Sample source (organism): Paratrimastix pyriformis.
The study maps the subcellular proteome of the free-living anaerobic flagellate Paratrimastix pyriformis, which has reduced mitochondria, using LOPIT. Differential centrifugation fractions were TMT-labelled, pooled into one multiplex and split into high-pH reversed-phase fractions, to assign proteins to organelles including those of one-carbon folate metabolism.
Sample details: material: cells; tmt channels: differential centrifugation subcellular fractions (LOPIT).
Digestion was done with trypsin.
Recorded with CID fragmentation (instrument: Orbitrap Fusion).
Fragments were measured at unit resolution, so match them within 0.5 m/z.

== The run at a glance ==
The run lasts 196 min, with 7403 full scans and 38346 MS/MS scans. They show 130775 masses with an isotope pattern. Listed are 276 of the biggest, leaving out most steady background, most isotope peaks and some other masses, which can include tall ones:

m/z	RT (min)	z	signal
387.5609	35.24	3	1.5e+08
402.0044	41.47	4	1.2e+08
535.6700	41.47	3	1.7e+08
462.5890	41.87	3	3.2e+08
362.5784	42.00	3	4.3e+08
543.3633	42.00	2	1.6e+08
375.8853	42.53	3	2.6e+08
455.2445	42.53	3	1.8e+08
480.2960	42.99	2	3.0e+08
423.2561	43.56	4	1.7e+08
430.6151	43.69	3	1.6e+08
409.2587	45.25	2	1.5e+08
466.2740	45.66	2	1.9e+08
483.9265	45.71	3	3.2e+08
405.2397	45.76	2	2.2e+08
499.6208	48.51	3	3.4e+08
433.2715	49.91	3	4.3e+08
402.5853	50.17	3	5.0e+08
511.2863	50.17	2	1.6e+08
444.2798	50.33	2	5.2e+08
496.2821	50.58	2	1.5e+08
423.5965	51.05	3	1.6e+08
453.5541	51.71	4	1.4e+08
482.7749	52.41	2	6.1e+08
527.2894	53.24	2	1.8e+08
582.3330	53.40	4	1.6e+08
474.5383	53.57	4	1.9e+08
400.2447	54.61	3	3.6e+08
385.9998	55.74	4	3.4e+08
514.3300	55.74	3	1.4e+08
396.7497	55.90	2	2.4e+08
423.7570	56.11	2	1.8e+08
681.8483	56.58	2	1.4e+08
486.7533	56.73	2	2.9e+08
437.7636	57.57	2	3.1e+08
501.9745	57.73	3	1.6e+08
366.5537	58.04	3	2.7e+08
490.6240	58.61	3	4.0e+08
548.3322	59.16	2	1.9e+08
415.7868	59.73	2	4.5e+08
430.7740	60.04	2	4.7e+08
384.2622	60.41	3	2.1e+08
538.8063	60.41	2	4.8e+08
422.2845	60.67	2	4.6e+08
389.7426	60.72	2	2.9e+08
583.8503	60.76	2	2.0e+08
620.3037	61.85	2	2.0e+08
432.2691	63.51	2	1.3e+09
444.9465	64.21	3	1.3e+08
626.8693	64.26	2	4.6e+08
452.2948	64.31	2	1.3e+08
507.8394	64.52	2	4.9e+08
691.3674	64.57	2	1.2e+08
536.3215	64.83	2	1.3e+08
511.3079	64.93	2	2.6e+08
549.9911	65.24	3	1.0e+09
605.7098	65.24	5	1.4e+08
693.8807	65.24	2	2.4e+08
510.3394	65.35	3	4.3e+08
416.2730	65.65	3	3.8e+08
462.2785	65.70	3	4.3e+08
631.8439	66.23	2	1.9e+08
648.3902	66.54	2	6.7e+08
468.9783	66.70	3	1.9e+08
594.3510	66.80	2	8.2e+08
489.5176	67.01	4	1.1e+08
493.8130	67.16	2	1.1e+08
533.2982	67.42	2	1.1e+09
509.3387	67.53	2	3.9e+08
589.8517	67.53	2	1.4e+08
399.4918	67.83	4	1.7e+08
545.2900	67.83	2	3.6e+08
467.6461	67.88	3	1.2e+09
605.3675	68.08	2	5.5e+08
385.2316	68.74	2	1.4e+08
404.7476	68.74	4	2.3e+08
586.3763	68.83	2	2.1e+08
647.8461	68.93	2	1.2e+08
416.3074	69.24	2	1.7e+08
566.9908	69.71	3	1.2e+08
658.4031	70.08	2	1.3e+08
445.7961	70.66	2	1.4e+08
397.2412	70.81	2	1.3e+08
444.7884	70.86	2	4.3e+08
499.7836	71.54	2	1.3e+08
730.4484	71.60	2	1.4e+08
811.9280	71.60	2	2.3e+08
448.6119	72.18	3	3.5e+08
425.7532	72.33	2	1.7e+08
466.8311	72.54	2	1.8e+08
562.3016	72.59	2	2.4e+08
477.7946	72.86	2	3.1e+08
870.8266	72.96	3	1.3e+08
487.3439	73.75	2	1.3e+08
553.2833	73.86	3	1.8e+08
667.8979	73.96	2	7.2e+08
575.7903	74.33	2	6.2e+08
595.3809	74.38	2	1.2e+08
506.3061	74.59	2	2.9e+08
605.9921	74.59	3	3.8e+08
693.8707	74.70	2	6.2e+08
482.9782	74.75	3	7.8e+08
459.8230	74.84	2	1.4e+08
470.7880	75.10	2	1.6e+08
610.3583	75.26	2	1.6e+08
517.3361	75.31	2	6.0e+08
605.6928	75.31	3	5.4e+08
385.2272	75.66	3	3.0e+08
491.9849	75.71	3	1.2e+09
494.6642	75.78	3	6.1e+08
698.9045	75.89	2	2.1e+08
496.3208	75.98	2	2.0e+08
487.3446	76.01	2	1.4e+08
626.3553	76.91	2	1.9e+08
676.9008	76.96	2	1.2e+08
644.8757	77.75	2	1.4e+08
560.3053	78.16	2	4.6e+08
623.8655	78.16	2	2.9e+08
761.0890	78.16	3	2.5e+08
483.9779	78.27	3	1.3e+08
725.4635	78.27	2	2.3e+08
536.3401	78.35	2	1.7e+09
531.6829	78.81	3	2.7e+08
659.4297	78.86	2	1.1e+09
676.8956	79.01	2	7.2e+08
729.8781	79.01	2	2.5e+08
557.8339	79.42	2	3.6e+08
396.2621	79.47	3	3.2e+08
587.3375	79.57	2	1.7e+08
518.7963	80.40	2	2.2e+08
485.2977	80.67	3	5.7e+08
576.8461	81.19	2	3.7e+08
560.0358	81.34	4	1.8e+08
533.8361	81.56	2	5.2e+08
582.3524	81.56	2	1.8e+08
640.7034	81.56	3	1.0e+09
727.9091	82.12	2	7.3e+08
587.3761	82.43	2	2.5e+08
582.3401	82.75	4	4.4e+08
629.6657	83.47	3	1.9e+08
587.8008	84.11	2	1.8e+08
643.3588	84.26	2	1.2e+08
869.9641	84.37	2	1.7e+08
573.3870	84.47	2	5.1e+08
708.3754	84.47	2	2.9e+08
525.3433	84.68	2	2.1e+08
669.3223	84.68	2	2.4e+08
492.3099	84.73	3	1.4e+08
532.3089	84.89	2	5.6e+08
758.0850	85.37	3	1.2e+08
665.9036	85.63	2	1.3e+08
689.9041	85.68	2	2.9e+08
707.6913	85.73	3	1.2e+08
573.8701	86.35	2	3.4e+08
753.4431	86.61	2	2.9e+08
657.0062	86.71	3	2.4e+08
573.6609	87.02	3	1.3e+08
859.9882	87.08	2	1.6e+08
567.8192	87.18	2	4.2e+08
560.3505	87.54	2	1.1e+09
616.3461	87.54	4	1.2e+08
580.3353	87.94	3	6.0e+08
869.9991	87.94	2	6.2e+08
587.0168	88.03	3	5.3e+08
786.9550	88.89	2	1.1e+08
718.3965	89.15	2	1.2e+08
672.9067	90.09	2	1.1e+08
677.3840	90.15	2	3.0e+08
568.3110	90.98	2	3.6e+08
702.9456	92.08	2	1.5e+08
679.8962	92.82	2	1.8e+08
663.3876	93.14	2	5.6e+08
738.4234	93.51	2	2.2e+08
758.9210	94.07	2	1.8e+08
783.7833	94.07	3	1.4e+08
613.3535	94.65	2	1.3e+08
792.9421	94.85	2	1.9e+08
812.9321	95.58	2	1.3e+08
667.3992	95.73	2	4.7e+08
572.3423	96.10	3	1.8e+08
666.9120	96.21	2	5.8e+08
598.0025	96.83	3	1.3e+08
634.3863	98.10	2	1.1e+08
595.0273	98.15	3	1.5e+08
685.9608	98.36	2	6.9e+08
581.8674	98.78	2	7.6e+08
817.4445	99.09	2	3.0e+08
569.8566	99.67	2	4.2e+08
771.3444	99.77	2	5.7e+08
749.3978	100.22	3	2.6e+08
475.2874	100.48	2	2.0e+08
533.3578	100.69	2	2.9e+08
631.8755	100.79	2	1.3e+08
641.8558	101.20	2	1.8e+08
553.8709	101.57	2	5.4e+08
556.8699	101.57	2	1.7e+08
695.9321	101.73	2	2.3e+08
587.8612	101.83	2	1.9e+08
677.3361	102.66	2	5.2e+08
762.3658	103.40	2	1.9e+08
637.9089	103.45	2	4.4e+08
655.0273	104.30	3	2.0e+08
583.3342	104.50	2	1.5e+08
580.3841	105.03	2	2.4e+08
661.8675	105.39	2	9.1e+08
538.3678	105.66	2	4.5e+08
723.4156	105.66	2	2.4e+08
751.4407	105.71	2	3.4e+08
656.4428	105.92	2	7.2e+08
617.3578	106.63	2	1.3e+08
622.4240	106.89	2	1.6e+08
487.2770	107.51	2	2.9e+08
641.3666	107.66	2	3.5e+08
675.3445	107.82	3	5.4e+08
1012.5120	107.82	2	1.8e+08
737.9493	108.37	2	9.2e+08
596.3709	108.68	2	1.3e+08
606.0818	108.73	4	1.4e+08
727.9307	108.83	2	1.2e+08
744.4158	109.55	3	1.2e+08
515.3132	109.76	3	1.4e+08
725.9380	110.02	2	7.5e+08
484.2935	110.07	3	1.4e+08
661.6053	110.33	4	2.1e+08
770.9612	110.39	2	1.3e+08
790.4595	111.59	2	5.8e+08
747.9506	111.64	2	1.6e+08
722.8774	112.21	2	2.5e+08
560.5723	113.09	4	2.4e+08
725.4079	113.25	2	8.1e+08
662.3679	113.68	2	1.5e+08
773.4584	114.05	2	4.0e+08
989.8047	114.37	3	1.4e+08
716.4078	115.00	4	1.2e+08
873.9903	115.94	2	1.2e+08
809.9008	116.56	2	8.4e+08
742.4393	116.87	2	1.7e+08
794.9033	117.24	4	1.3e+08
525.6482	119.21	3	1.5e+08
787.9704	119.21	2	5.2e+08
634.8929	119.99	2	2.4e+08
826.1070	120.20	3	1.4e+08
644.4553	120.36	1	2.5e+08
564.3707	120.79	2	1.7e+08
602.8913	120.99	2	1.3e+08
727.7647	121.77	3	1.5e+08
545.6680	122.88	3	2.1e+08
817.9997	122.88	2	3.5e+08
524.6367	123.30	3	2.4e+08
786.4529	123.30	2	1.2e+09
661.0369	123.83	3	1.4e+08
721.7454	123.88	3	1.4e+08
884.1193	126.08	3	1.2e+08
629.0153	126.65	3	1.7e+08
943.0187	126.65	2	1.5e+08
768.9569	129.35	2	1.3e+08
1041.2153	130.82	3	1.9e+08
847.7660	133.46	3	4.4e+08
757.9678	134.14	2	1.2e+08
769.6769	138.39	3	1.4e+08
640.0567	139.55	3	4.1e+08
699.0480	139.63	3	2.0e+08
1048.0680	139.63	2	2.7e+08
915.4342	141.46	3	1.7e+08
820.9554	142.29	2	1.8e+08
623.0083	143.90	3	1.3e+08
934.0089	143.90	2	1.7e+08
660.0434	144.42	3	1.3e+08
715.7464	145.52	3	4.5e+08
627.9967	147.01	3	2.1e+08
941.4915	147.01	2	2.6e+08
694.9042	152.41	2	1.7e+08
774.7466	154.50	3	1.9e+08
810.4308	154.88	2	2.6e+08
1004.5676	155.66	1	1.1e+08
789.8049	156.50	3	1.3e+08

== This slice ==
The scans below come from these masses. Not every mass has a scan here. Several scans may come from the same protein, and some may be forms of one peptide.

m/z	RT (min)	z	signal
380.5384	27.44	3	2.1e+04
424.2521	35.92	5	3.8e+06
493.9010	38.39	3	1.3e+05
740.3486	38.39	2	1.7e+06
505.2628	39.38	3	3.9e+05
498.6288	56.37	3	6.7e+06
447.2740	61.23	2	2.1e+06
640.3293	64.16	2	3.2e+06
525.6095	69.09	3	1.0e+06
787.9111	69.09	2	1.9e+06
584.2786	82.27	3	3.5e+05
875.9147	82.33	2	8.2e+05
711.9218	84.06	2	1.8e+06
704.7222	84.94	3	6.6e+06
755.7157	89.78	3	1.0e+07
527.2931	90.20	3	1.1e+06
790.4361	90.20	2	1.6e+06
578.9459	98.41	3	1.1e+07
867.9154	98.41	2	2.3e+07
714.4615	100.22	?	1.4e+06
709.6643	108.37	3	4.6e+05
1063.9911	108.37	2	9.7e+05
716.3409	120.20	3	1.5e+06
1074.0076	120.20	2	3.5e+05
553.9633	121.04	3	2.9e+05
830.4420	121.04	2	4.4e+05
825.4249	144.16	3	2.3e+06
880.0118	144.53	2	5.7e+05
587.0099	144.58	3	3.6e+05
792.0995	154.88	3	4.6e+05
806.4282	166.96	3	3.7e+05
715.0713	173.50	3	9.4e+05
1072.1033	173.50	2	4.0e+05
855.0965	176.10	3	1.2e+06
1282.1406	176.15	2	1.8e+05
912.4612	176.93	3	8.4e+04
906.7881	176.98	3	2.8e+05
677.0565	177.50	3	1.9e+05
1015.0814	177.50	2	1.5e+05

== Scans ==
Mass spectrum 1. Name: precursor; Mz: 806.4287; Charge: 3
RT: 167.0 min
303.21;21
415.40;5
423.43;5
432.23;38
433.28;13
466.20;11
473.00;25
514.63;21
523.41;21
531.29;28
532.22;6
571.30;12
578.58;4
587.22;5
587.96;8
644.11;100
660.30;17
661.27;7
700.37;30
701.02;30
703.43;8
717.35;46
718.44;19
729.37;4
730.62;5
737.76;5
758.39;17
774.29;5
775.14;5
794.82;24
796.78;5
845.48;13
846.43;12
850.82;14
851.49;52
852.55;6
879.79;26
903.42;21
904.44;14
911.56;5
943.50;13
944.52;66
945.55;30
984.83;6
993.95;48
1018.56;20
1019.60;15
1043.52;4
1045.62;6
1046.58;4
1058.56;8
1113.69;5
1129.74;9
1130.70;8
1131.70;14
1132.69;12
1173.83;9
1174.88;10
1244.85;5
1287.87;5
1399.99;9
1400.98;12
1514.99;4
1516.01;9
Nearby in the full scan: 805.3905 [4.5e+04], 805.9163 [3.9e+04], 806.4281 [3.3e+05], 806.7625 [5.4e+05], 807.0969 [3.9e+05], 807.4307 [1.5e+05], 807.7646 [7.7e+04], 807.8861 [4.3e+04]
Fragment ions:
- y2, 303.21
- y3, 432.23
- y3 iso1, 433.28
- b7²⁺, 473.00
- b8²⁺, 523.41
- y4, 531.29
- y4 iso1, 532.22
- b10²⁺, 644.11
- y5, 660.30
- y5 iso1, 661.27
- b11²⁺, 700.37
- b4, 703.43
- y6, 717.35
- y6 iso1, 718.44
- b12²⁺, 758.39
- b6, 845.48
- b13²⁺, 850.82
- b14²⁺, 879.79
- y7, 903.42
- y7 iso1, 904.44
- b7, 944.52
- b7 iso1, 945.55
- b16²⁺, 993.95
- y8, 1018.56
- y8 iso1, 1019.60
- b8, 1045.62
- b8 iso1, 1046.58
- b12, 1514.99
Potential peptides:
* (tmt)-PNYVAAVTQLIDWGEVEQR [secure, 99%]

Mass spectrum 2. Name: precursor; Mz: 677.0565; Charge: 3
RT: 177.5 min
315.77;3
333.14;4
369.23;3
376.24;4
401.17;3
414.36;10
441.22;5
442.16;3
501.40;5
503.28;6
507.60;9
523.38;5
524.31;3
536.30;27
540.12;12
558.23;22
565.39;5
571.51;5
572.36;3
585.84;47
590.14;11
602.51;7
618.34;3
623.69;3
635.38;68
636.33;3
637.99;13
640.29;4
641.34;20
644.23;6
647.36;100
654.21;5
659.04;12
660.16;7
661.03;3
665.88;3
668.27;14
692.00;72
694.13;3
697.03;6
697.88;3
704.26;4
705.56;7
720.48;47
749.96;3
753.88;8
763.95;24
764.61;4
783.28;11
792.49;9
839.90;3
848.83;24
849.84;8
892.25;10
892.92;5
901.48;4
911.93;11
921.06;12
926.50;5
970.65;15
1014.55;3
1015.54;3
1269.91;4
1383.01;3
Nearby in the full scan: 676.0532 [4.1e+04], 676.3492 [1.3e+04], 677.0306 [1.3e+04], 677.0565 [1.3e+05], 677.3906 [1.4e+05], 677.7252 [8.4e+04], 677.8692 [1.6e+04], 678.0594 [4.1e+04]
Fragment ions:
- y4, 333.14
- y6, 503.28
- b9²⁺, 536.30
- b10²⁺, 585.84
- y7, 590.14
- b11²⁺, 635.38
- y8, 647.36
- b12²⁺, 692.00
- b5, 705.56
- b13²⁺, 720.48
- b14²⁺, 763.95
- b15²⁺, 792.49
- b16²⁺, 848.83
- b7, 901.48
- b18-H2O²⁺, 911.93
- b18²⁺, 921.06
- b19²⁺, 970.65
- b8, 1014.55
- b11, 1269.91
- b12, 1383.01
Potential peptides:
* (tmt)-YSGPAPVLGVVLGSGLSGVA [probable, 90%]

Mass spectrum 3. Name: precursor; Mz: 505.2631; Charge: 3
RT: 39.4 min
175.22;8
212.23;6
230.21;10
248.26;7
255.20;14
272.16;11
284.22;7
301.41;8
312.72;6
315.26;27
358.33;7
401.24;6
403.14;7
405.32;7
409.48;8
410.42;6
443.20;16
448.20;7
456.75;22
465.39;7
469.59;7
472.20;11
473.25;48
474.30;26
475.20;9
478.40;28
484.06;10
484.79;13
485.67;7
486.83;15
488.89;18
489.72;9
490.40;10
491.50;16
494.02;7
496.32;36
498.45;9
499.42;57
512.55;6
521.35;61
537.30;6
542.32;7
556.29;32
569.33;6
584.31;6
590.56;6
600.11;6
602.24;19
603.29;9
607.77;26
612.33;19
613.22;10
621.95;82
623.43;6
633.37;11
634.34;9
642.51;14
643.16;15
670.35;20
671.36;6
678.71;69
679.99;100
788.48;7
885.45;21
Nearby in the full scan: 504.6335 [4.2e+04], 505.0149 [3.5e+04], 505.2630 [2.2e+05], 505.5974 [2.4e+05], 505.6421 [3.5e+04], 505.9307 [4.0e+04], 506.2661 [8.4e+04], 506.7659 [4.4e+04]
Fragment ions:
- y1, 175.22
- y2-NH3, 255.20
- y2, 272.16
- b4²⁺, 315.26
- b2, 358.33
- y3, 403.14
- y8²⁺, 443.20
- b7²⁺, 456.75
- b3, 473.25
- precursor-H2O³⁺, 499.42
- y9²⁺, 521.35
- b9²⁺, 556.29
- y5-H2O, 584.31
- y5, 602.24
- y5 iso1, 603.29
- b4-NH3, 612.33
- b4-NH3 iso1, 613.22
- b10²⁺, 621.95
- b11²⁺, 670.35
- y7, 788.48
- y8, 885.45
Potential peptides:
* (tmt)-GADRPGEQAMPR [secure, 99%]

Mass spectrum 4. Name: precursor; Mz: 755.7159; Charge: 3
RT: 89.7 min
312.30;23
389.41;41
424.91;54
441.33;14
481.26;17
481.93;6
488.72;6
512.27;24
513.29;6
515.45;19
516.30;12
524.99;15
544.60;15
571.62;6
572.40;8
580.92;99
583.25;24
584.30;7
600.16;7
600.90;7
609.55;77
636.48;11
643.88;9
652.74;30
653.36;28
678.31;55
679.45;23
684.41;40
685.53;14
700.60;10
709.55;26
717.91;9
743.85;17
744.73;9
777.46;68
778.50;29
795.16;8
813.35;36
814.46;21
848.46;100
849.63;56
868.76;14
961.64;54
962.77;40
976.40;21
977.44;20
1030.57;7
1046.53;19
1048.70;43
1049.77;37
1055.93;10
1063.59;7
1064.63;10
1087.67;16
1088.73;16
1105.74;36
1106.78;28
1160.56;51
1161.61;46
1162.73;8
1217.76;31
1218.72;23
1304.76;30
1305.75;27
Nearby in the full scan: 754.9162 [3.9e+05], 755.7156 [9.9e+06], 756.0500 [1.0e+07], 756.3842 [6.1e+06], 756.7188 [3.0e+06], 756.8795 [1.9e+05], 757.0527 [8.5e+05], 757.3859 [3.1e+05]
Fragment ions:
- y2, 312.30
- y3, 441.33
- y8²⁺, 488.72
- y4, 512.27
- y4 iso1, 513.29
- b3, 515.45
- b9-H2O²⁺, 544.60
- y10²⁺, 580.92
- y5, 583.25
- y5 iso1, 584.30
- y11²⁺, 609.55
- b11-H2O²⁺ or y18³⁺, 636.48
- y12-H2O²⁺, 643.88
- y12²⁺, 652.74
- b4, 678.31
- b4 iso1, 679.45
- y6, 684.41
- y6 iso1, 685.53
- y13-H2O²⁺, 700.60
- y13²⁺, 709.55
- b12-H2O²⁺, 717.91
- b5, 777.46
- b5 iso1, 778.50
- y7, 813.35
- y7 iso1, 814.46
- b6, 848.46
- b6 iso1, 849.63
- b15-H2O²⁺, 868.76
- b7, 961.64
- b7 iso1, 962.77
- y8, 976.40
- b8-H2O, 1030.57
- b8, 1048.70
- y9, 1063.59
- b9-H2O, 1087.67
- b9, 1105.74
- b9 iso1, 1106.78
- y10, 1160.56
- y10 iso1, 1161.61
- y11, 1217.76
- y11 iso1, 1218.72
- y12, 1304.76
- y12 iso1, 1305.75
Potential peptides:
* (tmt)-EGVYVALSGPSYETAAEHR [secure, 99%]

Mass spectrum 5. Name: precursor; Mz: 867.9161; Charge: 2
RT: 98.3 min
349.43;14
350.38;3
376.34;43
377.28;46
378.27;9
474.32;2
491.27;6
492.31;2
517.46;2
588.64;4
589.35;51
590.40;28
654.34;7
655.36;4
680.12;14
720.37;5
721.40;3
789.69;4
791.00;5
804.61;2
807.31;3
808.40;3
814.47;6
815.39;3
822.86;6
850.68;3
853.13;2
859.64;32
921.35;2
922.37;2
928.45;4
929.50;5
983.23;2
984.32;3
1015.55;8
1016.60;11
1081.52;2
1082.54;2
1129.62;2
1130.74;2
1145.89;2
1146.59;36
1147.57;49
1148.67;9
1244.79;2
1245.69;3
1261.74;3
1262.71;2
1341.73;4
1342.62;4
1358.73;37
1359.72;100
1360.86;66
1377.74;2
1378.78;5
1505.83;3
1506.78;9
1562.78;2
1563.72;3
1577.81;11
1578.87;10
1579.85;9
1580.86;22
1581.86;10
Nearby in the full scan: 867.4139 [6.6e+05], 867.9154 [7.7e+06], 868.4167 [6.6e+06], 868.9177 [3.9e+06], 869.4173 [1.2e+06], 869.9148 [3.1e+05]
Fragment ions:
- a1, 349.43
- y1, 376.34
- b1, 377.28
- b1 iso1, 378.27
- y2, 491.27
- y2 iso1, 492.31
- b3, 589.35
- y3, 654.34
- y3 iso1, 655.36
- y9²⁺, 680.12
- b4, 720.37
- b4 iso1, 721.40
- b5, 807.31
- y4, 814.47
- y4 iso1, 815.39
- b6, 921.35
- y5, 928.45
- y6, 1015.55
- b7, 1081.52
- y7-NH3, 1129.62
- y7, 1146.59
- y8, 1261.74
- y8 iso1, 1262.71
- y9, 1358.73
- b9, 1359.72
- b9 iso1, 1360.86
Potential peptides:
* (tmt)-FPDMSNC(cam)YDK(tmt) [secure, 99%]

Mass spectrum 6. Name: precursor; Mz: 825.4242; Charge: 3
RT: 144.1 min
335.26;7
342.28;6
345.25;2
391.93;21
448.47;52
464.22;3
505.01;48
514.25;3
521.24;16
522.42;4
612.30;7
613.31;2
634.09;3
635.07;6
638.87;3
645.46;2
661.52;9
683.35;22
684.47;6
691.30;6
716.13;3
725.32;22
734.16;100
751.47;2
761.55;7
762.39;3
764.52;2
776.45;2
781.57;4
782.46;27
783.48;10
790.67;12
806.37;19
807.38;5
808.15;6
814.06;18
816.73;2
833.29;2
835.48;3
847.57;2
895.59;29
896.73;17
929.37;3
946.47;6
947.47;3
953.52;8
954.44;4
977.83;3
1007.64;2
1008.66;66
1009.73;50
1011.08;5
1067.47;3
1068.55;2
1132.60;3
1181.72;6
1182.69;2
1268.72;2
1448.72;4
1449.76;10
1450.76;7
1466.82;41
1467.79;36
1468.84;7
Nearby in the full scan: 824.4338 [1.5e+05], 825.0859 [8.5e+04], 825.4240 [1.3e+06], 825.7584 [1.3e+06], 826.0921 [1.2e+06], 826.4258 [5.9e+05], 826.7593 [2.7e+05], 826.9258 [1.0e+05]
Fragment ions: no ion series assigned
Potential peptides: not identified

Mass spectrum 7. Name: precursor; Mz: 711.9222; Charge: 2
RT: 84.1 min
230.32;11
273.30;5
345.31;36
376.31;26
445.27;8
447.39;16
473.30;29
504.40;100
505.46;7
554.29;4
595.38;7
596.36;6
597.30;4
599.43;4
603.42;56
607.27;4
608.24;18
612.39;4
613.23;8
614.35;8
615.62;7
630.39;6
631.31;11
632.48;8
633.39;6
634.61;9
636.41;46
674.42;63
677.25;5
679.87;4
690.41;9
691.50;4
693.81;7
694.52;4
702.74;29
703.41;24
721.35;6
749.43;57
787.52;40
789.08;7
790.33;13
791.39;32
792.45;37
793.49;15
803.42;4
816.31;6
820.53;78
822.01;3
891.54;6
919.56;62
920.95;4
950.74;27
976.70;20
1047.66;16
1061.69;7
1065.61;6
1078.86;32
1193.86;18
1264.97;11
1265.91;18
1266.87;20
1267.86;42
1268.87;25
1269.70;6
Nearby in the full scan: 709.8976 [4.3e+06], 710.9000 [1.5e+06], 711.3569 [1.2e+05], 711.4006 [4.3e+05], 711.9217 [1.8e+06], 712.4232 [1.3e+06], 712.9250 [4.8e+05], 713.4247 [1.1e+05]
Fragment ions:
- b1, 345.31
- y1, 376.31
- a2, 445.27
- y2, 447.39
- b2, 473.30
- y3, 504.40
- y3 iso1, 505.46
- y4, 603.42
- a3, 608.24
- b3, 636.41
- y5, 674.42
- precursor-H2O²⁺, 702.74
- b4, 749.43
- y6, 787.52
- b5-NH3, 803.42
- b5, 820.53
- a6, 891.54
- b6, 919.56
- y7, 950.74
- b7, 976.70
- b8, 1047.66
- y8-NH3, 1061.69
- y8, 1078.86
Potential peptides:
* (tmt)-DQYLAVGAK(tmt) [secure, 99%]

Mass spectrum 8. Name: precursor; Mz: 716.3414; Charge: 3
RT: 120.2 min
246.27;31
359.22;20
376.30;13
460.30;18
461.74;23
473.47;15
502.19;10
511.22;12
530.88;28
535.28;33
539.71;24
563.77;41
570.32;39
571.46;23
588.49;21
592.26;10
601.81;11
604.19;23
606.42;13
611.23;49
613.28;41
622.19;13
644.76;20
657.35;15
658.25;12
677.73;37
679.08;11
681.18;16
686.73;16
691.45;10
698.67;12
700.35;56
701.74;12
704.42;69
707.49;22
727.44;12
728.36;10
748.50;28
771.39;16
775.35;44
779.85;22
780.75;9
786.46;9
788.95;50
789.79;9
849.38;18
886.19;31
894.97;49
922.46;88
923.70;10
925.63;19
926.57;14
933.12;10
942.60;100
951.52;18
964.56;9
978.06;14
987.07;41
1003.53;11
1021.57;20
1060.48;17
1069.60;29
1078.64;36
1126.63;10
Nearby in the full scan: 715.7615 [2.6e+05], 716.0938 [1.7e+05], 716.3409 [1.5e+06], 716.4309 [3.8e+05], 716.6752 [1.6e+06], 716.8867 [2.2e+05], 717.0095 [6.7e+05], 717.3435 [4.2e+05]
Fragment ions:
- y2, 246.27
- b1 or y3, 359.22
- y4, 460.30
- y9²⁺, 511.22
- y10²⁺, 539.71
- b8²⁺, 563.77
- y5, 588.49
- y11²⁺, 613.28
- b11-H2O²⁺, 691.45
- b11²⁺, 700.35
- y6, 748.50
- b12-H2O²⁺, 771.39
- b5, 775.35
- y14²⁺, 788.95
- y7, 849.38
- b14-H2O²⁺ or y16-H2O²⁺, 886.19
- y16²⁺ or b14²⁺, 894.97
- b6, 922.46
- b15-H2O²⁺, 942.60
- b15²⁺, 951.52
- y8, 964.56
- b16-H2O²⁺, 978.06
- b16²⁺, 987.07
- y9, 1021.57
- b7, 1069.60
- y10, 1078.64
- b8, 1126.63
Potential peptides:
* (tmt)-Q(deam)PDGFFFGGDTC(cam)QTIAR [secure, 98%]

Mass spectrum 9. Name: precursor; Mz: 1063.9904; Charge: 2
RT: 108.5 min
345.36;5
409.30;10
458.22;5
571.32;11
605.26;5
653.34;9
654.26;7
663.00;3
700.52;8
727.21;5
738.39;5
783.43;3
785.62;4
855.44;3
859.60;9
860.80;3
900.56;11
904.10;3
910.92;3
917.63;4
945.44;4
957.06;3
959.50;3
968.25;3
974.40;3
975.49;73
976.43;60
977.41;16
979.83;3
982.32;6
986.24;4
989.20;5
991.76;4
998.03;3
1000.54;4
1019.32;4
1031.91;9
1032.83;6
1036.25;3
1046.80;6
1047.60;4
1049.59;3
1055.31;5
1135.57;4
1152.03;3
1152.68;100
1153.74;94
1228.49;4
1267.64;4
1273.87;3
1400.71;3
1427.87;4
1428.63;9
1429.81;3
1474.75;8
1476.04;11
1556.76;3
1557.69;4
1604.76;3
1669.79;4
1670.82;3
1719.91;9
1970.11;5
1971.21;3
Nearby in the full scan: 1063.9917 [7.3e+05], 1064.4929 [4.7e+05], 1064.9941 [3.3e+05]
Fragment ions:
- b1, 345.36
- y3, 409.30
- b2, 458.22
- b3, 571.32
- y5, 653.34
- b4, 700.52
- y7, 855.44
- b6, 975.49
- y10-NH3, 1135.57
- y10, 1152.68
- y11, 1267.64
- b11, 1474.75
- y13, 1556.76
- y13 iso1, 1557.69
- y14, 1669.79
- y14 iso1, 1670.82
Potential peptides:
* (tmt)-DILEC(cam)DPSLSDEDYAR [secure, 99%]

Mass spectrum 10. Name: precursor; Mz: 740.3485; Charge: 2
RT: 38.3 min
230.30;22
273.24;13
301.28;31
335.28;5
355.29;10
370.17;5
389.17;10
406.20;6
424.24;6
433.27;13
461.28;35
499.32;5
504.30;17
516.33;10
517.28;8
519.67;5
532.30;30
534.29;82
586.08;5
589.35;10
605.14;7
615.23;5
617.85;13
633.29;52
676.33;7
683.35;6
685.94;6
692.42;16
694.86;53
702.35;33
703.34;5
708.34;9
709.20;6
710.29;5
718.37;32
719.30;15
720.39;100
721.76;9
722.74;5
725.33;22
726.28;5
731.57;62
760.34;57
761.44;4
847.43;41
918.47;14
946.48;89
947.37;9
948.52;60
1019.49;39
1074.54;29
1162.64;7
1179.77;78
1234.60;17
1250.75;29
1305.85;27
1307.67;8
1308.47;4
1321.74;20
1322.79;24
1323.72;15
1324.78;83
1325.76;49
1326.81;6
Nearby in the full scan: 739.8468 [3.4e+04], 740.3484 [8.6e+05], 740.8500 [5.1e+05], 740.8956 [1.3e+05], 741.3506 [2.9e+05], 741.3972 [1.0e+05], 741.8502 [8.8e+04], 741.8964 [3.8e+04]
Fragment ions:
- a1, 273.24
- b1, 301.28
- y3-NH3, 389.17
- y3, 406.20
- y7²⁺, 424.24
- a2, 433.27
- b2, 461.28
- a3, 504.30
- y4-H2O, 516.33
- b3, 532.30
- y4, 534.29
- b4-H2O, 615.23
- b4, 633.29
- a5, 692.42
- b5-H2O, 702.35
- b5-H2O iso1, 703.34
- b5, 720.39
- precursor-H2O²⁺, 731.57
- y6, 760.34
- y6 iso1, 761.44
- y7, 847.43
- a7, 918.47
- b7, 946.48
- b7 iso1, 947.37
- y8, 948.52
- y9, 1019.49
- b8, 1074.54
- y10-NH3, 1162.64
- b9, 1234.60
Potential peptides:
* (tmt)-AC(cam)ATSPEQC(cam)AR [secure, 99%]

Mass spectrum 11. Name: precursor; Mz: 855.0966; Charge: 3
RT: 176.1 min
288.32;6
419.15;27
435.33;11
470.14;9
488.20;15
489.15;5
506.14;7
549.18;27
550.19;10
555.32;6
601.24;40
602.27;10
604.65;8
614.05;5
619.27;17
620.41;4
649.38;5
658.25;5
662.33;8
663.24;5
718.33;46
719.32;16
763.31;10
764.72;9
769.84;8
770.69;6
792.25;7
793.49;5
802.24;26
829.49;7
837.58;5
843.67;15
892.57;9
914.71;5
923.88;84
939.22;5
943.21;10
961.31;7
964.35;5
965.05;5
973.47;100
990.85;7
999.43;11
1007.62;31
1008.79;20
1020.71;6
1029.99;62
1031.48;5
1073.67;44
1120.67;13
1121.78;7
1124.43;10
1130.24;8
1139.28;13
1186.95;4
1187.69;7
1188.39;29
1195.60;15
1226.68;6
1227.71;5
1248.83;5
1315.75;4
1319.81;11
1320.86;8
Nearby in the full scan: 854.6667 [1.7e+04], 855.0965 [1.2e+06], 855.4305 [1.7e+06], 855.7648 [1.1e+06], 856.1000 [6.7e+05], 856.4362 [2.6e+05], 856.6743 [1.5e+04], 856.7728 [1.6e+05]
Fragment ions:
- y2, 288.32
- b3, 419.15
- y3, 435.33
- b4-H2O, 488.20
- b4, 506.14
- y4, 549.18
- y4 iso1, 550.19
- b5-H2O, 601.24
- b5, 619.27
- b5 iso1, 620.41
- b12-H2O²⁺, 649.38
- b12²⁺, 658.25
- y5, 662.33
- b6, 718.33
- b6 iso1, 719.32
- y6, 763.31
- b14-H2O²⁺, 769.84
- y14²⁺, 802.24
- b7-H2O, 829.49
- y7, 892.57
- y16²⁺, 923.88
- b8, 961.31
- y17²⁺, 973.47
- y8, 1007.62
- y8 iso1, 1008.79
- y18-H2O²⁺, 1020.71
- y18²⁺, 1029.99
- y9, 1120.67
- y9 iso1, 1121.78
- y21²⁺, 1187.69
- y10, 1248.83
- b12, 1315.75
- y11, 1319.81
- y11 iso1, 1320.86
Potential peptides:
* (ac)-M(ox)QTSLVENPSVAQLDETLNFLR [secure, 99%]

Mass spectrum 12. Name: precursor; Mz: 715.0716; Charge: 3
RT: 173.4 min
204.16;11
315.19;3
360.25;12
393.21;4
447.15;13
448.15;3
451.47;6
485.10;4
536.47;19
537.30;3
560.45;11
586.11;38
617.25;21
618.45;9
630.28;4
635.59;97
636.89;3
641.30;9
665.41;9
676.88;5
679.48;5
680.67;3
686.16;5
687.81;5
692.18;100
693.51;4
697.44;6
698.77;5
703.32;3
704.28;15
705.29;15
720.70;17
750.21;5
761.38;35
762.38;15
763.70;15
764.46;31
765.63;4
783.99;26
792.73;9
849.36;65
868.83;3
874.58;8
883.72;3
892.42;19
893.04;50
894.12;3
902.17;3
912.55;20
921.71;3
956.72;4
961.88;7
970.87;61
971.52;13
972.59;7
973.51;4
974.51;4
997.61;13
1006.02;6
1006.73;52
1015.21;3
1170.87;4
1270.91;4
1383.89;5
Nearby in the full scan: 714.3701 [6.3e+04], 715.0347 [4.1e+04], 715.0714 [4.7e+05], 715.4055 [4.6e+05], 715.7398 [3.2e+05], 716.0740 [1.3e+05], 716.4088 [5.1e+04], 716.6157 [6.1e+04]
Relative to scan 2, the neutral mass is about 114.05 Da heavier. Shared peaks include that scan's b9²⁺, b10²⁺, b11²⁺, b12²⁺, b13²⁺, b14²⁺, b15²⁺ and b19²⁺. Moved by the same mass: scan 2's y4 to 447.15 (y5 here), y6 to 617.25 (y7 here), y7 to 704.28 (y8 here), y8 to 761.38 (y9 here).
Fragment ions:
- y2, 204.16
- y4, 360.25
- b1, 393.21
- y5, 447.15
- y5 iso1, 448.15
- b9²⁺, 536.47
- y6, 560.45
- b10²⁺, 586.11
- y7, 617.25
- b11²⁺, 635.59
- b12²⁺, 692.18
- y8, 704.28
- b13²⁺, 720.70
- y9, 761.38
- y9 iso1, 762.38
- b14²⁺, 763.70
- b15²⁺, 792.73
- b16²⁺, 849.36
- y10, 874.58
- b17²⁺, 892.42
- b19²⁺, 970.87
- b20²⁺, 1006.02
Potential peptides:
* (tmt)-YSGPAPVLGVVLGSGLSGVAN [secure, 99%]

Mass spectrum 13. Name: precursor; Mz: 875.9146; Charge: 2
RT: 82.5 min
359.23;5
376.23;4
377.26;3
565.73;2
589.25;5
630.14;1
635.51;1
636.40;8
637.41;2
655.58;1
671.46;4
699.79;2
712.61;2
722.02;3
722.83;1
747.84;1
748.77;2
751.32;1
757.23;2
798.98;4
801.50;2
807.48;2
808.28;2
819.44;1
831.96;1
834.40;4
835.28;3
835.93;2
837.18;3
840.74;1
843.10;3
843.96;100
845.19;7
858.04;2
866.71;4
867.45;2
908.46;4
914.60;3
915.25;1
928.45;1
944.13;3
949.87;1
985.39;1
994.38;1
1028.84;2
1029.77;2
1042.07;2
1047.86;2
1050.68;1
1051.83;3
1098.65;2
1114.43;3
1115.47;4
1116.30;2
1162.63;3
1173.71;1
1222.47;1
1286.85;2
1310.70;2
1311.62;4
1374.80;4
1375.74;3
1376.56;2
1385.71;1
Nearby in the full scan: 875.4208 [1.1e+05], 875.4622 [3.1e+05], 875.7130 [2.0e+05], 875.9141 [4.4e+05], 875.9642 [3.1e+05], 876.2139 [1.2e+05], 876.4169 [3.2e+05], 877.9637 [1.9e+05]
Relative to scan 5, this peptide measures about 16.00 Da heavier. Recurring here: that scan's b3 and y1. Moved by the same mass: scan 5's y7 to 1162.63, y9 to 1374.80.
Fragment ions:
- y1-NH3, 359.23
- y1, 376.23
- b3, 589.25
- y3-H2O, 636.40
- y7, 1162.63
- y9, 1374.80
Potential peptides:
* (tmt)-FPDM(ox)SNC(cam)YDK(tmt) [probable, 90%]

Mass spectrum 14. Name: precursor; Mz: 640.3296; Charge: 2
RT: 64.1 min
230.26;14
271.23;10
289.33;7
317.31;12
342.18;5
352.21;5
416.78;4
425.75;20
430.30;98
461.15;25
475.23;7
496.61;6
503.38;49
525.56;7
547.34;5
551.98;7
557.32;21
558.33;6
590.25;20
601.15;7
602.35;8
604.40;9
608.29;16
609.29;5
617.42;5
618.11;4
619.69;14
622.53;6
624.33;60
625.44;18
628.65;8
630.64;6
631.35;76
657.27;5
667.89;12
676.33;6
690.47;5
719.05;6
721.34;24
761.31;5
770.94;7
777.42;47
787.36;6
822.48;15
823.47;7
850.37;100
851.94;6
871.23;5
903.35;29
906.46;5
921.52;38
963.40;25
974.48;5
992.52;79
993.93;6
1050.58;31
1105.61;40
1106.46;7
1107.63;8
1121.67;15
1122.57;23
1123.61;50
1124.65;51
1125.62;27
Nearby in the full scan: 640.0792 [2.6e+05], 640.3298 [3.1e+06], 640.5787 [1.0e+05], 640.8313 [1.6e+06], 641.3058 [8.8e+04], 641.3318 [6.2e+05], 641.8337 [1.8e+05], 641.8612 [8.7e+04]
Fragment ions:
- y2-NH3 or y5-H2O²⁺, 271.23
- a1, 289.33
- b1, 317.31
- y3-NH3, 342.18
- y4, 430.30
- a3, 475.23
- b3, 503.38
- b4, 590.25
- precursor-H2O²⁺, 631.35
- y6, 690.47
- b5, 721.34
- y7, 777.42
- b6, 850.37
- b7-H2O, 903.35
- y8, 906.46
- b7, 921.52
- y9, 963.40
- b8-H2O, 974.48
- b8, 992.52
- b9, 1105.61
- b9 iso1, 1106.46
Potential peptides:
* (tmt)-SGESMEAALR [secure, 99%]

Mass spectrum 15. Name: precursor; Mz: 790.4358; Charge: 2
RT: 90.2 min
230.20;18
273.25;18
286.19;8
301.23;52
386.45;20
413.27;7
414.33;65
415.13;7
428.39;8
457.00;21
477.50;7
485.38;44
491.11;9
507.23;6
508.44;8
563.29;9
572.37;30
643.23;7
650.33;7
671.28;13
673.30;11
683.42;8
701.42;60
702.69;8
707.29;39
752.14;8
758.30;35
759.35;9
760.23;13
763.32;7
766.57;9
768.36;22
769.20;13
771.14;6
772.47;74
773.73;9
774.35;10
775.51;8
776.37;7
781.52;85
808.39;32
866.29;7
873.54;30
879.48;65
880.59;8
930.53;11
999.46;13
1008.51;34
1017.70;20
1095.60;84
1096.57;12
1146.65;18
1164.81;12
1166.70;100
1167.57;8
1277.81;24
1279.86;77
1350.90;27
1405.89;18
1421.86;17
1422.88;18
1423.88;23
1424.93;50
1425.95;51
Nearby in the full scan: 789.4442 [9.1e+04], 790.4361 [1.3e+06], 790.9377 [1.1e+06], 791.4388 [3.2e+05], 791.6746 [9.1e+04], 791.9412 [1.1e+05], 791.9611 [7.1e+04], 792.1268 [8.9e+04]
Fragment ions:
- a1, 273.25
- y2-NH3, 286.19
- b1, 301.23
- a2, 386.45
- b2, 414.33
- b2 iso1, 415.13
- b3, 485.38
- y4, 563.29
- b4, 572.37
- y5, 650.33
- b5-H2O, 683.42
- b5, 701.42
- y6, 707.29
- b6, 772.47
- precursor-H2O²⁺, 781.52
- y7, 808.39
- b7, 873.54
- y8, 879.48
- y8 iso1, 880.59
- b8, 930.53
- y9, 1008.51
- b9, 1017.70
- y10, 1095.60
- y10 iso1, 1096.57
- b10-H2O, 1146.65
- y11, 1166.70
- y11 iso1, 1167.57
- b11, 1277.81
- y12, 1279.86
- b12, 1405.89
Potential peptides:
* (tmt)-ALASEATGSFIQR [secure, 99%]

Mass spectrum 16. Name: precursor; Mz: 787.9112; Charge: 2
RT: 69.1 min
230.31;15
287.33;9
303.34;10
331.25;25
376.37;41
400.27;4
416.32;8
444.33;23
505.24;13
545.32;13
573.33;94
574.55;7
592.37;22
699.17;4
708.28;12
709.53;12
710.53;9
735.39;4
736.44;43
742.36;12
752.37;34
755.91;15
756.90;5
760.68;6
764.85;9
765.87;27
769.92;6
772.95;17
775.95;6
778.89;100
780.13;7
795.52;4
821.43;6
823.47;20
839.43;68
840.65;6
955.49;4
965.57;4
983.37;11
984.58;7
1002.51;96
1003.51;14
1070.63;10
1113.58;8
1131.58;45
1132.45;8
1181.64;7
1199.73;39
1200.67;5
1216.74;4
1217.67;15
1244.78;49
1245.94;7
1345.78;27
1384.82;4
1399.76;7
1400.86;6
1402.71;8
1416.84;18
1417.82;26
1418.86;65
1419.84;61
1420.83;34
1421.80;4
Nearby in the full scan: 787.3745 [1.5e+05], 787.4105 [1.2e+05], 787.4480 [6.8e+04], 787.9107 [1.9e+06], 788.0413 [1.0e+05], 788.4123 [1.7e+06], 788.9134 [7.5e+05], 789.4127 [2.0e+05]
Fragment ions:
- a1, 303.34
- b1, 331.25
- y1, 376.37
- a2, 416.32
- b2, 444.33
- y2, 505.24
- a3, 545.32
- b3, 573.33
- y3, 592.37
- y4-NH3, 735.39
- b4, 736.44
- y4, 752.37
- precursor-H2O²⁺, 778.89
- a5, 795.52
- y5-H2O, 821.43
- b5, 823.47
- y5, 839.43
- a6, 955.49
- b6-H2O, 965.57
- b6, 983.37
- y6, 1002.51
- y6 iso1, 1003.51
- b7, 1070.63
- y7-H2O, 1113.58
- y7, 1131.58
- y7 iso1, 1132.45
- b8-H2O, 1181.64
- b8, 1199.73
- b8 iso1, 1200.67
- y8, 1244.78
- y8 iso1, 1245.94
Potential peptides:
* (tmt)-TLEYSC(cam)SEK(tmt) [secure, 99%]

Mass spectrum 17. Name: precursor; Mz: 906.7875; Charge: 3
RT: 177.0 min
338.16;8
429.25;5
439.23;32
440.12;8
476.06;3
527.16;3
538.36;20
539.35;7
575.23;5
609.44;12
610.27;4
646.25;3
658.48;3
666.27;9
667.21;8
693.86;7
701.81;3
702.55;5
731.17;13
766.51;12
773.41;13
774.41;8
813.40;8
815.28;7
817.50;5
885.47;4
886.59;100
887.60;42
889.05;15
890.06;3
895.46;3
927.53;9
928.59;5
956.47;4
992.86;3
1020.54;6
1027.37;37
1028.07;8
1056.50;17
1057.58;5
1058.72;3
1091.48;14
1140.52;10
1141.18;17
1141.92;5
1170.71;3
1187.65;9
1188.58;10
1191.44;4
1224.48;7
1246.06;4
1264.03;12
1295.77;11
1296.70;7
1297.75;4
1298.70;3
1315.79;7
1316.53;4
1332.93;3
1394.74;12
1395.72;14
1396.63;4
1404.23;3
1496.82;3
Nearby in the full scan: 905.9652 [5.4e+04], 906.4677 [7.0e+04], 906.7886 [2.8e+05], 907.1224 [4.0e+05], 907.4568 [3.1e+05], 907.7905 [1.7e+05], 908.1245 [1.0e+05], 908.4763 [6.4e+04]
Fragment ions:
- y2, 338.16
- y3, 439.23
- y3 iso1, 440.12
- b2, 476.06
- y4, 538.36
- y4 iso1, 539.35
- y5, 609.44
- y5 iso1, 610.27
- y12²⁺, 658.48
- y6, 666.27
- b12²⁺, 731.17
- b13²⁺, 766.51
- b5, 773.41
- b5 iso1, 774.41
- y7, 813.40
- b6, 886.59
- b6 iso1, 887.60
- y8, 927.53
- y8 iso1, 928.59
- b17²⁺, 1027.37
- y9, 1056.50
- y9 iso1, 1057.58
- b19²⁺, 1091.48
- b20²⁺, 1140.52
- y10, 1187.65
- b22-H2O²⁺ or b22-NH3²⁺, 1264.03
Potential peptides:
* (tmt)-MDLLAIPDFSAGAMENFGAVTYR [secure, 99%]

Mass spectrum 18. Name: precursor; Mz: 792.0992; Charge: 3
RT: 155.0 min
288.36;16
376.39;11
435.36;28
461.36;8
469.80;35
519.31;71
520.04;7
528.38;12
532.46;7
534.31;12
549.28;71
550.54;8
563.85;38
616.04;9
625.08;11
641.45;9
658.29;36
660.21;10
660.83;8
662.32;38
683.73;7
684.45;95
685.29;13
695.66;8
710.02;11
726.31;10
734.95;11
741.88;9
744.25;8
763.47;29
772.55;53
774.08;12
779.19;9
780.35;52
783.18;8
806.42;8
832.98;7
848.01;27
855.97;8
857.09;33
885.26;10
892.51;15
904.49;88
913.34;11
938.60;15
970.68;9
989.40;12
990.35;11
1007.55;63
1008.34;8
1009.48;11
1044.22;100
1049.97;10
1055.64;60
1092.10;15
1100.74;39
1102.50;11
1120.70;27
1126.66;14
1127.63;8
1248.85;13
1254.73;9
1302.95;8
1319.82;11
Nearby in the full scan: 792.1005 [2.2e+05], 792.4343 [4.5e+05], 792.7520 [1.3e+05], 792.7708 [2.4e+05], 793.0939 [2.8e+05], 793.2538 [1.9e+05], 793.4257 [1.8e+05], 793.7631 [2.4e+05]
Against scan 11, this peptide measures about 188.99 Da lighter. Shared peaks include that scan's y4, y5, y6, y7, y8, y9, y10 and y11. Shifted by that mass, divided by the ion's charge: that scan's b8 to 772.55 (b5 here), b12 to 1126.66 (b9 here), b12²⁺ to 563.85 (b9²⁺ here).
Fragment ions:
- y2, 288.36
- y3, 435.36
- y4-NH3, 532.46
- y4, 549.28
- b9²⁺, 563.85
- y10-H2O²⁺, 616.04
- y10²⁺, 625.08
- b4, 658.29
- y11²⁺, 660.21
- y5, 662.32
- b11²⁺, 684.45
- y12²⁺, 710.02
- b12²⁺, 741.88
- y6, 763.47
- b5, 772.55
- b13²⁺, 806.42
- b14-H2O²⁺, 848.01
- b14²⁺, 857.09
- y7, 892.51
- b15-H2O²⁺, 904.49
- b7-H2O, 938.60
- b16²⁺, 970.68
- y8, 1007.55
- b17²⁺, 1044.22
- b8, 1055.64
- b18²⁺, 1100.74
- y9, 1120.70
- b9, 1126.66
- b9 iso1, 1127.63
- y10, 1248.85
- b10, 1254.73
- y11, 1319.82
Potential peptides:
* (tmt)-SLVENPSVAQLDETLNFLR [secure, 99%]

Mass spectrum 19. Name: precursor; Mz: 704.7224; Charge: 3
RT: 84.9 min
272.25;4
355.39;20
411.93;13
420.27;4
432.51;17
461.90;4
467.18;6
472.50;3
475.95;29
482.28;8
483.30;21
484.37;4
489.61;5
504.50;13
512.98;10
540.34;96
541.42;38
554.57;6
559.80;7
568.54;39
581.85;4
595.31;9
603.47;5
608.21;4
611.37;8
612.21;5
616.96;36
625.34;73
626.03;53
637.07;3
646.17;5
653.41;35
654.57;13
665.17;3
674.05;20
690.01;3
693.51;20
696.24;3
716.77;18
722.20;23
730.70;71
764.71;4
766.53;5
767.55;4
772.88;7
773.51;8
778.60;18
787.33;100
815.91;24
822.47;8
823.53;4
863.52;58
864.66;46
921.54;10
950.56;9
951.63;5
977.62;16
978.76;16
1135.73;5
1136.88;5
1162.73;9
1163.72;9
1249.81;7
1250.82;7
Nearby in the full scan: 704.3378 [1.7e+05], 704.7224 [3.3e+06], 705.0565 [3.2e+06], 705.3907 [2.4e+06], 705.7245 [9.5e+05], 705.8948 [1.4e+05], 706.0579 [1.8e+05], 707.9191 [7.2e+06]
Fragment ions:
- y2, 272.25
- b4²⁺, 355.39
- b5²⁺, 411.93
- y8²⁺, 432.51
- b6²⁺, 475.95
- b2, 482.28
- y4, 483.30
- y4 iso1, 484.37
- y9²⁺, 489.61
- b7²⁺, 504.50
- y5, 540.34
- y5 iso1, 541.42
- b8²⁺, 568.54
- y11²⁺, 581.85
- b3, 595.31
- b9²⁺, 625.34
- y12²⁺, 646.17
- y6, 653.41
- y6 iso1, 654.57
- b10²⁺, 674.05
- b11²⁺, 730.70
- y7, 766.53
- b12²⁺, 787.33
- y15²⁺ or b13²⁺, 815.91
- b5, 822.47
- b5 iso1, 823.53
- y8, 863.52
- b6, 950.56
- b6 iso1, 951.63
- y9, 977.62
- b8, 1135.73
- y11, 1162.73
- y11 iso1, 1163.72
- b9, 1249.81
Potential peptides:
* (tmt)-DHINLQGQNPLIGPNPR [secure, 99%]

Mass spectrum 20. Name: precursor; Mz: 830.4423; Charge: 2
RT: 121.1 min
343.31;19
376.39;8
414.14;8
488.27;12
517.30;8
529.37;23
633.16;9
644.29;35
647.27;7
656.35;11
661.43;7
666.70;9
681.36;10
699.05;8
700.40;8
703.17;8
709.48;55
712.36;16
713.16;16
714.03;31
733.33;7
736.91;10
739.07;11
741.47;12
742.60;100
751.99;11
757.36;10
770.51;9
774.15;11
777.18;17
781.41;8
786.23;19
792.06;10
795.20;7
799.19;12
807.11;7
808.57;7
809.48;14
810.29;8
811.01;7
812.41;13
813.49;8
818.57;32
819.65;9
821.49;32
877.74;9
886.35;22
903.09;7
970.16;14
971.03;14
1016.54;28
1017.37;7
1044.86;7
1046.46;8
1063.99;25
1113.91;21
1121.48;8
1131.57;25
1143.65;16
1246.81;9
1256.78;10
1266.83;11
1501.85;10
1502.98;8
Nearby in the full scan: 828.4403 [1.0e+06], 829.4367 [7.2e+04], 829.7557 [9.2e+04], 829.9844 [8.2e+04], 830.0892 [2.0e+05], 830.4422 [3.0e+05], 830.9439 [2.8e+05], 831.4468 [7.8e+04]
Fragment ions:
- b2, 414.14
- y4, 517.30
- b3, 529.37
- b4, 644.29
- b5, 757.36
- precursor-H2O²⁺, 821.49
- b6 or y7-NH3, 886.35
- y8, 1016.54
- y8 iso1, 1017.37
- y9, 1131.57
- b8, 1143.65
- y10, 1246.81
- b9, 1256.78
Potential peptides:
* (tmt)-ALDDLEQELTQR [secure, 99%]

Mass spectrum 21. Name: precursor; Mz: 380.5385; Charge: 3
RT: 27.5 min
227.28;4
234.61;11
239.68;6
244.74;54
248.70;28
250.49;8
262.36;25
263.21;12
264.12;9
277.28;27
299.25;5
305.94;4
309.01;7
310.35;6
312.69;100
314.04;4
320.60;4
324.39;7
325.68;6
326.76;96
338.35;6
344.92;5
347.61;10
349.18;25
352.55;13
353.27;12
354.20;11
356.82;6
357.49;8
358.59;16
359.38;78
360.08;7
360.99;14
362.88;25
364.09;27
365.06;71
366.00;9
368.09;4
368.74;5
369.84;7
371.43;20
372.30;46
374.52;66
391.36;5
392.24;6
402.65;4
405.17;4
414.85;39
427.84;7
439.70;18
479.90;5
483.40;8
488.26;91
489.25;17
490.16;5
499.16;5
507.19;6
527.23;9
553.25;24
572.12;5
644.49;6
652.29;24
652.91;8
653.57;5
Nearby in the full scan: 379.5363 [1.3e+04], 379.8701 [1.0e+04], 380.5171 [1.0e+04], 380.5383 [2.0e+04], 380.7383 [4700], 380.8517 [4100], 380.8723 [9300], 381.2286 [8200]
Fragment ions:
- y4²⁺, 244.74
- b2²⁺, 248.70
- y2, 262.36
- b3²⁺, 277.28
- b4²⁺, 326.76
- b1, 359.38
- precursor-H2O³⁺, 374.52
- b6²⁺, 439.70
- y4, 488.26
- y4 iso1, 489.25
- b3, 553.25
- y6, 644.49
- b4, 652.29
Potential peptides:
* (tmt)-EHGVPESR [secure, 99%]

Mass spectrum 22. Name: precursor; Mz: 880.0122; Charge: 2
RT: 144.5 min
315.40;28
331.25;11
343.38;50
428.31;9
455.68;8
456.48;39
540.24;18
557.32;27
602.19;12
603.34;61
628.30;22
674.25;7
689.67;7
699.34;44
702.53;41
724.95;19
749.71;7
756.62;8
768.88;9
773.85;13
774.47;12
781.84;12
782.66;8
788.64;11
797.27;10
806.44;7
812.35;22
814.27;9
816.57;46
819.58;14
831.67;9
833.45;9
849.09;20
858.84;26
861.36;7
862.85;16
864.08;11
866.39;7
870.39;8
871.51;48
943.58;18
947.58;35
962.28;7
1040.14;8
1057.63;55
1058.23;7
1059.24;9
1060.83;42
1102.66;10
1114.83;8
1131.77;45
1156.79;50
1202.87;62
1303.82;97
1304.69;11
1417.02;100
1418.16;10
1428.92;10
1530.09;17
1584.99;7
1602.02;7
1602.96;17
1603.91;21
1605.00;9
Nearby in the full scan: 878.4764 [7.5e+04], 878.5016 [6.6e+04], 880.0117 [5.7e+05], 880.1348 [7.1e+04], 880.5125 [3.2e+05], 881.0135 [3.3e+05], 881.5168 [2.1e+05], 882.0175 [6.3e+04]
Fragment ions:
- a1, 315.40
- y3, 331.25
- b1, 343.38
- a2, 428.31
- b2, 456.48
- y5-NH3, 540.24
- y5, 557.32
- b3, 603.34
- y6, 628.30
- y7, 699.34
- b4, 702.53
- a5, 788.64
- y8, 812.35
- b5, 816.57
- y9, 943.58
- b6, 947.58
- y10, 1057.63
- b7, 1060.83
- b8-NH3, 1114.83
- b8, 1131.77
- y11, 1156.79
- b9, 1202.87
- y12, 1303.82
- y12 iso1, 1304.69
- y13, 1417.02
- y13 iso1, 1418.16
- b11, 1428.92
- b13, 1584.99
Potential peptides:
* (tmt)-IIFVNMIAAPEGVR [secure, 99%]

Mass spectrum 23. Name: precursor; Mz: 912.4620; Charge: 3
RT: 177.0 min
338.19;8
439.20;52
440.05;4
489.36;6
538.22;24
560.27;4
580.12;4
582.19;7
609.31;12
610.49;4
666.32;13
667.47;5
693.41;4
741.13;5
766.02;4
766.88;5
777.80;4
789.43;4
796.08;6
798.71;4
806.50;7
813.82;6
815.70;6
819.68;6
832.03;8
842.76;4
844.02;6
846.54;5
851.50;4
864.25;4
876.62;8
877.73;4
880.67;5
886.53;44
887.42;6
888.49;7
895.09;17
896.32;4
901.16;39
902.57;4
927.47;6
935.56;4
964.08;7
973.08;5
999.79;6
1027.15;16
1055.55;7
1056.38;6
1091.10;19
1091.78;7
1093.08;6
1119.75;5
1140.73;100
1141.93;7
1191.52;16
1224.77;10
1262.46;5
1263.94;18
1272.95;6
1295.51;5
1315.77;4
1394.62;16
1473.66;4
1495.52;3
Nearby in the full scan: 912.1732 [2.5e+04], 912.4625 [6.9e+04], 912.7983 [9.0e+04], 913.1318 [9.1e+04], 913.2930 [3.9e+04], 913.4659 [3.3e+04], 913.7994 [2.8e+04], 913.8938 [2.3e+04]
Fragment ions:
- y2, 338.19
- y3, 439.20
- y3 iso1, 440.05
- y4, 538.22
- y5, 609.31
- y5 iso1, 610.49
- y6, 666.32
- y6 iso1, 667.47
- b5, 789.43
- b6, 902.57
- y8, 927.47
- y14, 1473.66
Potential peptides:
* (tmt)-M(ox)DLLAIPDFSAGAMENFGAVTYR picked at isotope +1 [favoured, 70%]
* (tmt)-MDLLAIPDFSAGAM(ox)ENFGAVTYR picked at isotope +1 [outside chance, 10%]
Too few site-determining ions to place the modification firmly.

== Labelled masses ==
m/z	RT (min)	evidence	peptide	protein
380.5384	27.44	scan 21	(tmt)-EHGVPESR	superoxide dismutase (A0ABQ8UBS5)
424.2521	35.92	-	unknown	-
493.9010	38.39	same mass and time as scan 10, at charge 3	(tmt)-AC(cam)ATSPEQC(cam)AR	Purine nucleoside phosphorylase (A0ABQ8UR69)
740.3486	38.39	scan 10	(tmt)-AC(cam)ATSPEQC(cam)AR	Purine nucleoside phosphorylase (A0ABQ8UR69)
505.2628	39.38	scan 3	(tmt)-GADRPGEQAMPR	Lupus brain antigen (A0ABQ8UXD1)
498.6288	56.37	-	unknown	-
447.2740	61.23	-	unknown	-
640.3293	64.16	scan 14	(tmt)-SGESMEAALR	superoxide dismutase (A0ABQ8UBS5)
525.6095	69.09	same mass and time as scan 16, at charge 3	(tmt)-TLEYSC(cam)SEK(tmt)	Aminopeptidase (A0ABQ8UIX4)
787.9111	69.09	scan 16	(tmt)-TLEYSC(cam)SEK(tmt)	Aminopeptidase (A0ABQ8UIX4)
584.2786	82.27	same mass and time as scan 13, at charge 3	(tmt)-FPDM(ox)SNC(cam)YDK(tmt)	Purine nucleoside phosphorylase (A0ABQ8UR69)
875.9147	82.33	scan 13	(tmt)-FPDM(ox)SNC(cam)YDK(tmt)	Purine nucleoside phosphorylase (A0ABQ8UR69)
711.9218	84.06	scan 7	(tmt)-DQYLAVGAK(tmt)	Lupus brain antigen (A0ABQ8UXD1)
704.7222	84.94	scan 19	(tmt)-DHINLQGQNPLIGPNPR	Purine nucleoside phosphorylase (A0ABQ8UR69)
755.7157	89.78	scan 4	(tmt)-EGVYVALSGPSYETAAEHR	Purine nucleoside phosphorylase (A0ABQ8UR69)
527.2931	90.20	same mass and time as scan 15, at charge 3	(tmt)-ALASEATGSFIQR	Ribosome biogenesis ATPase RIX7 (A0ABQ8US64)
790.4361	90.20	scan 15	(tmt)-ALASEATGSFIQR	Ribosome biogenesis ATPase RIX7 (A0ABQ8US64)
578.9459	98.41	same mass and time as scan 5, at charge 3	(tmt)-FPDMSNC(cam)YDK(tmt)	Purine nucleoside phosphorylase (A0ABQ8UR69)
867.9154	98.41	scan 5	(tmt)-FPDMSNC(cam)YDK(tmt)	Purine nucleoside phosphorylase (A0ABQ8UR69)
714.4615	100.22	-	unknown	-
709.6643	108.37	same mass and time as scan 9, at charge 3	(tmt)-DILEC(cam)DPSLSDEDYAR	Lupus brain antigen (A0ABQ8UXD1)
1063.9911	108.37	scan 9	(tmt)-DILEC(cam)DPSLSDEDYAR	Lupus brain antigen (A0ABQ8UXD1)
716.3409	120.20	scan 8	(tmt)-Q(deam)PDGFFFGGDTC(cam)QTIAR	Lupus brain antigen (A0ABQ8UXD1)
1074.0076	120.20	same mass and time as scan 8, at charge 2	(tmt)-Q(deam)PDGFFFGGDTC(cam)QTIAR	Lupus brain antigen (A0ABQ8UXD1)
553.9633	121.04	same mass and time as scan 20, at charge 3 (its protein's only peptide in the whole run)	(tmt)-ALDDLEQELTQR	Uncharacterized protein (A0ABQ8UP36) (rests on one peptide)
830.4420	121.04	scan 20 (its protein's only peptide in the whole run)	(tmt)-ALDDLEQELTQR	Uncharacterized protein (A0ABQ8UP36) (rests on one peptide)
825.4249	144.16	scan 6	unknown	-
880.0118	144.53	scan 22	(tmt)-IIFVNMIAAPEGVR	superoxide dismutase (A0ABQ8UBS5)
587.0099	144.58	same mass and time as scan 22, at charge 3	(tmt)-IIFVNMIAAPEGVR	superoxide dismutase (A0ABQ8UBS5)
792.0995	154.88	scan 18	(tmt)-SLVENPSVAQLDETLNFLR	Purine nucleoside phosphorylase (A0ABQ8UR69)
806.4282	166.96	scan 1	(tmt)-PNYVAAVTQLIDWGEVEQR	superoxide dismutase (A0ABQ8UBS5)
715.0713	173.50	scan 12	(tmt)-YSGPAPVLGVVLGSGLSGVAN	Purine nucleoside phosphorylase (A0ABQ8UR69)
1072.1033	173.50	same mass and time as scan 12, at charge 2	(tmt)-YSGPAPVLGVVLGSGLSGVAN	Purine nucleoside phosphorylase (A0ABQ8UR69)
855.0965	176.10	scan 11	(ac)-M(ox)QTSLVENPSVAQLDETLNFLR	Purine nucleoside phosphorylase (A0ABQ8UR69)
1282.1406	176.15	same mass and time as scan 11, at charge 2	(ac)-M(ox)QTSLVENPSVAQLDETLNFLR	Purine nucleoside phosphorylase (A0ABQ8UR69)
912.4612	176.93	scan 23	(tmt)-M(ox)DLLAIPDFSAGAMENFGAVTYR picked at isotope +1 (uncertain)	Aminopeptidase (A0ABQ8UIX4), if the peptide is right
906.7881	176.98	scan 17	(tmt)-MDLLAIPDFSAGAMENFGAVTYR	Aminopeptidase (A0ABQ8UIX4)
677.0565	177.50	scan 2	(tmt)-YSGPAPVLGVVLGSGLSGVA	Purine nucleoside phosphorylase (A0ABQ8UR69)
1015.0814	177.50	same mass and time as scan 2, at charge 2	(tmt)-YSGPAPVLGVVLGSGLSGVA	Purine nucleoside phosphorylase (A0ABQ8UR69)

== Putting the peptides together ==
- Scans 1, 14, 21 and 22: 4 peptides of superoxide dismutase (PAPYR_9080, A0ABQ8UBS5). These scans cover residues 87-96, 158-179 and 564-582 of its 596 residues.
- Scans 2, 4, 5, 10, 11, 12, 13, 18 and 19: 8 peptides of Purine nucleoside phosphorylase (PAPYR_1748, A0ABQ8UR69). These scans cover residues 1-22, 25-45, 139-176 and 195-213 of its 291 residues.
- Scans 3, 7, 8 and 9: 4 peptides of Lupus brain antigen (PAPYR_366, A0ABQ8UXD1). These scans cover residues 570-585, 690-701, 780-788 and 865-881 of its 2636 residues.
- Scans 16 and 17: 2 peptides of Aminopeptidase (PAPYR_6119, A0ABQ8UIX4). These scans cover residues 284-306 and 875-883 of its 973 residues. Scan 23 may belong here too.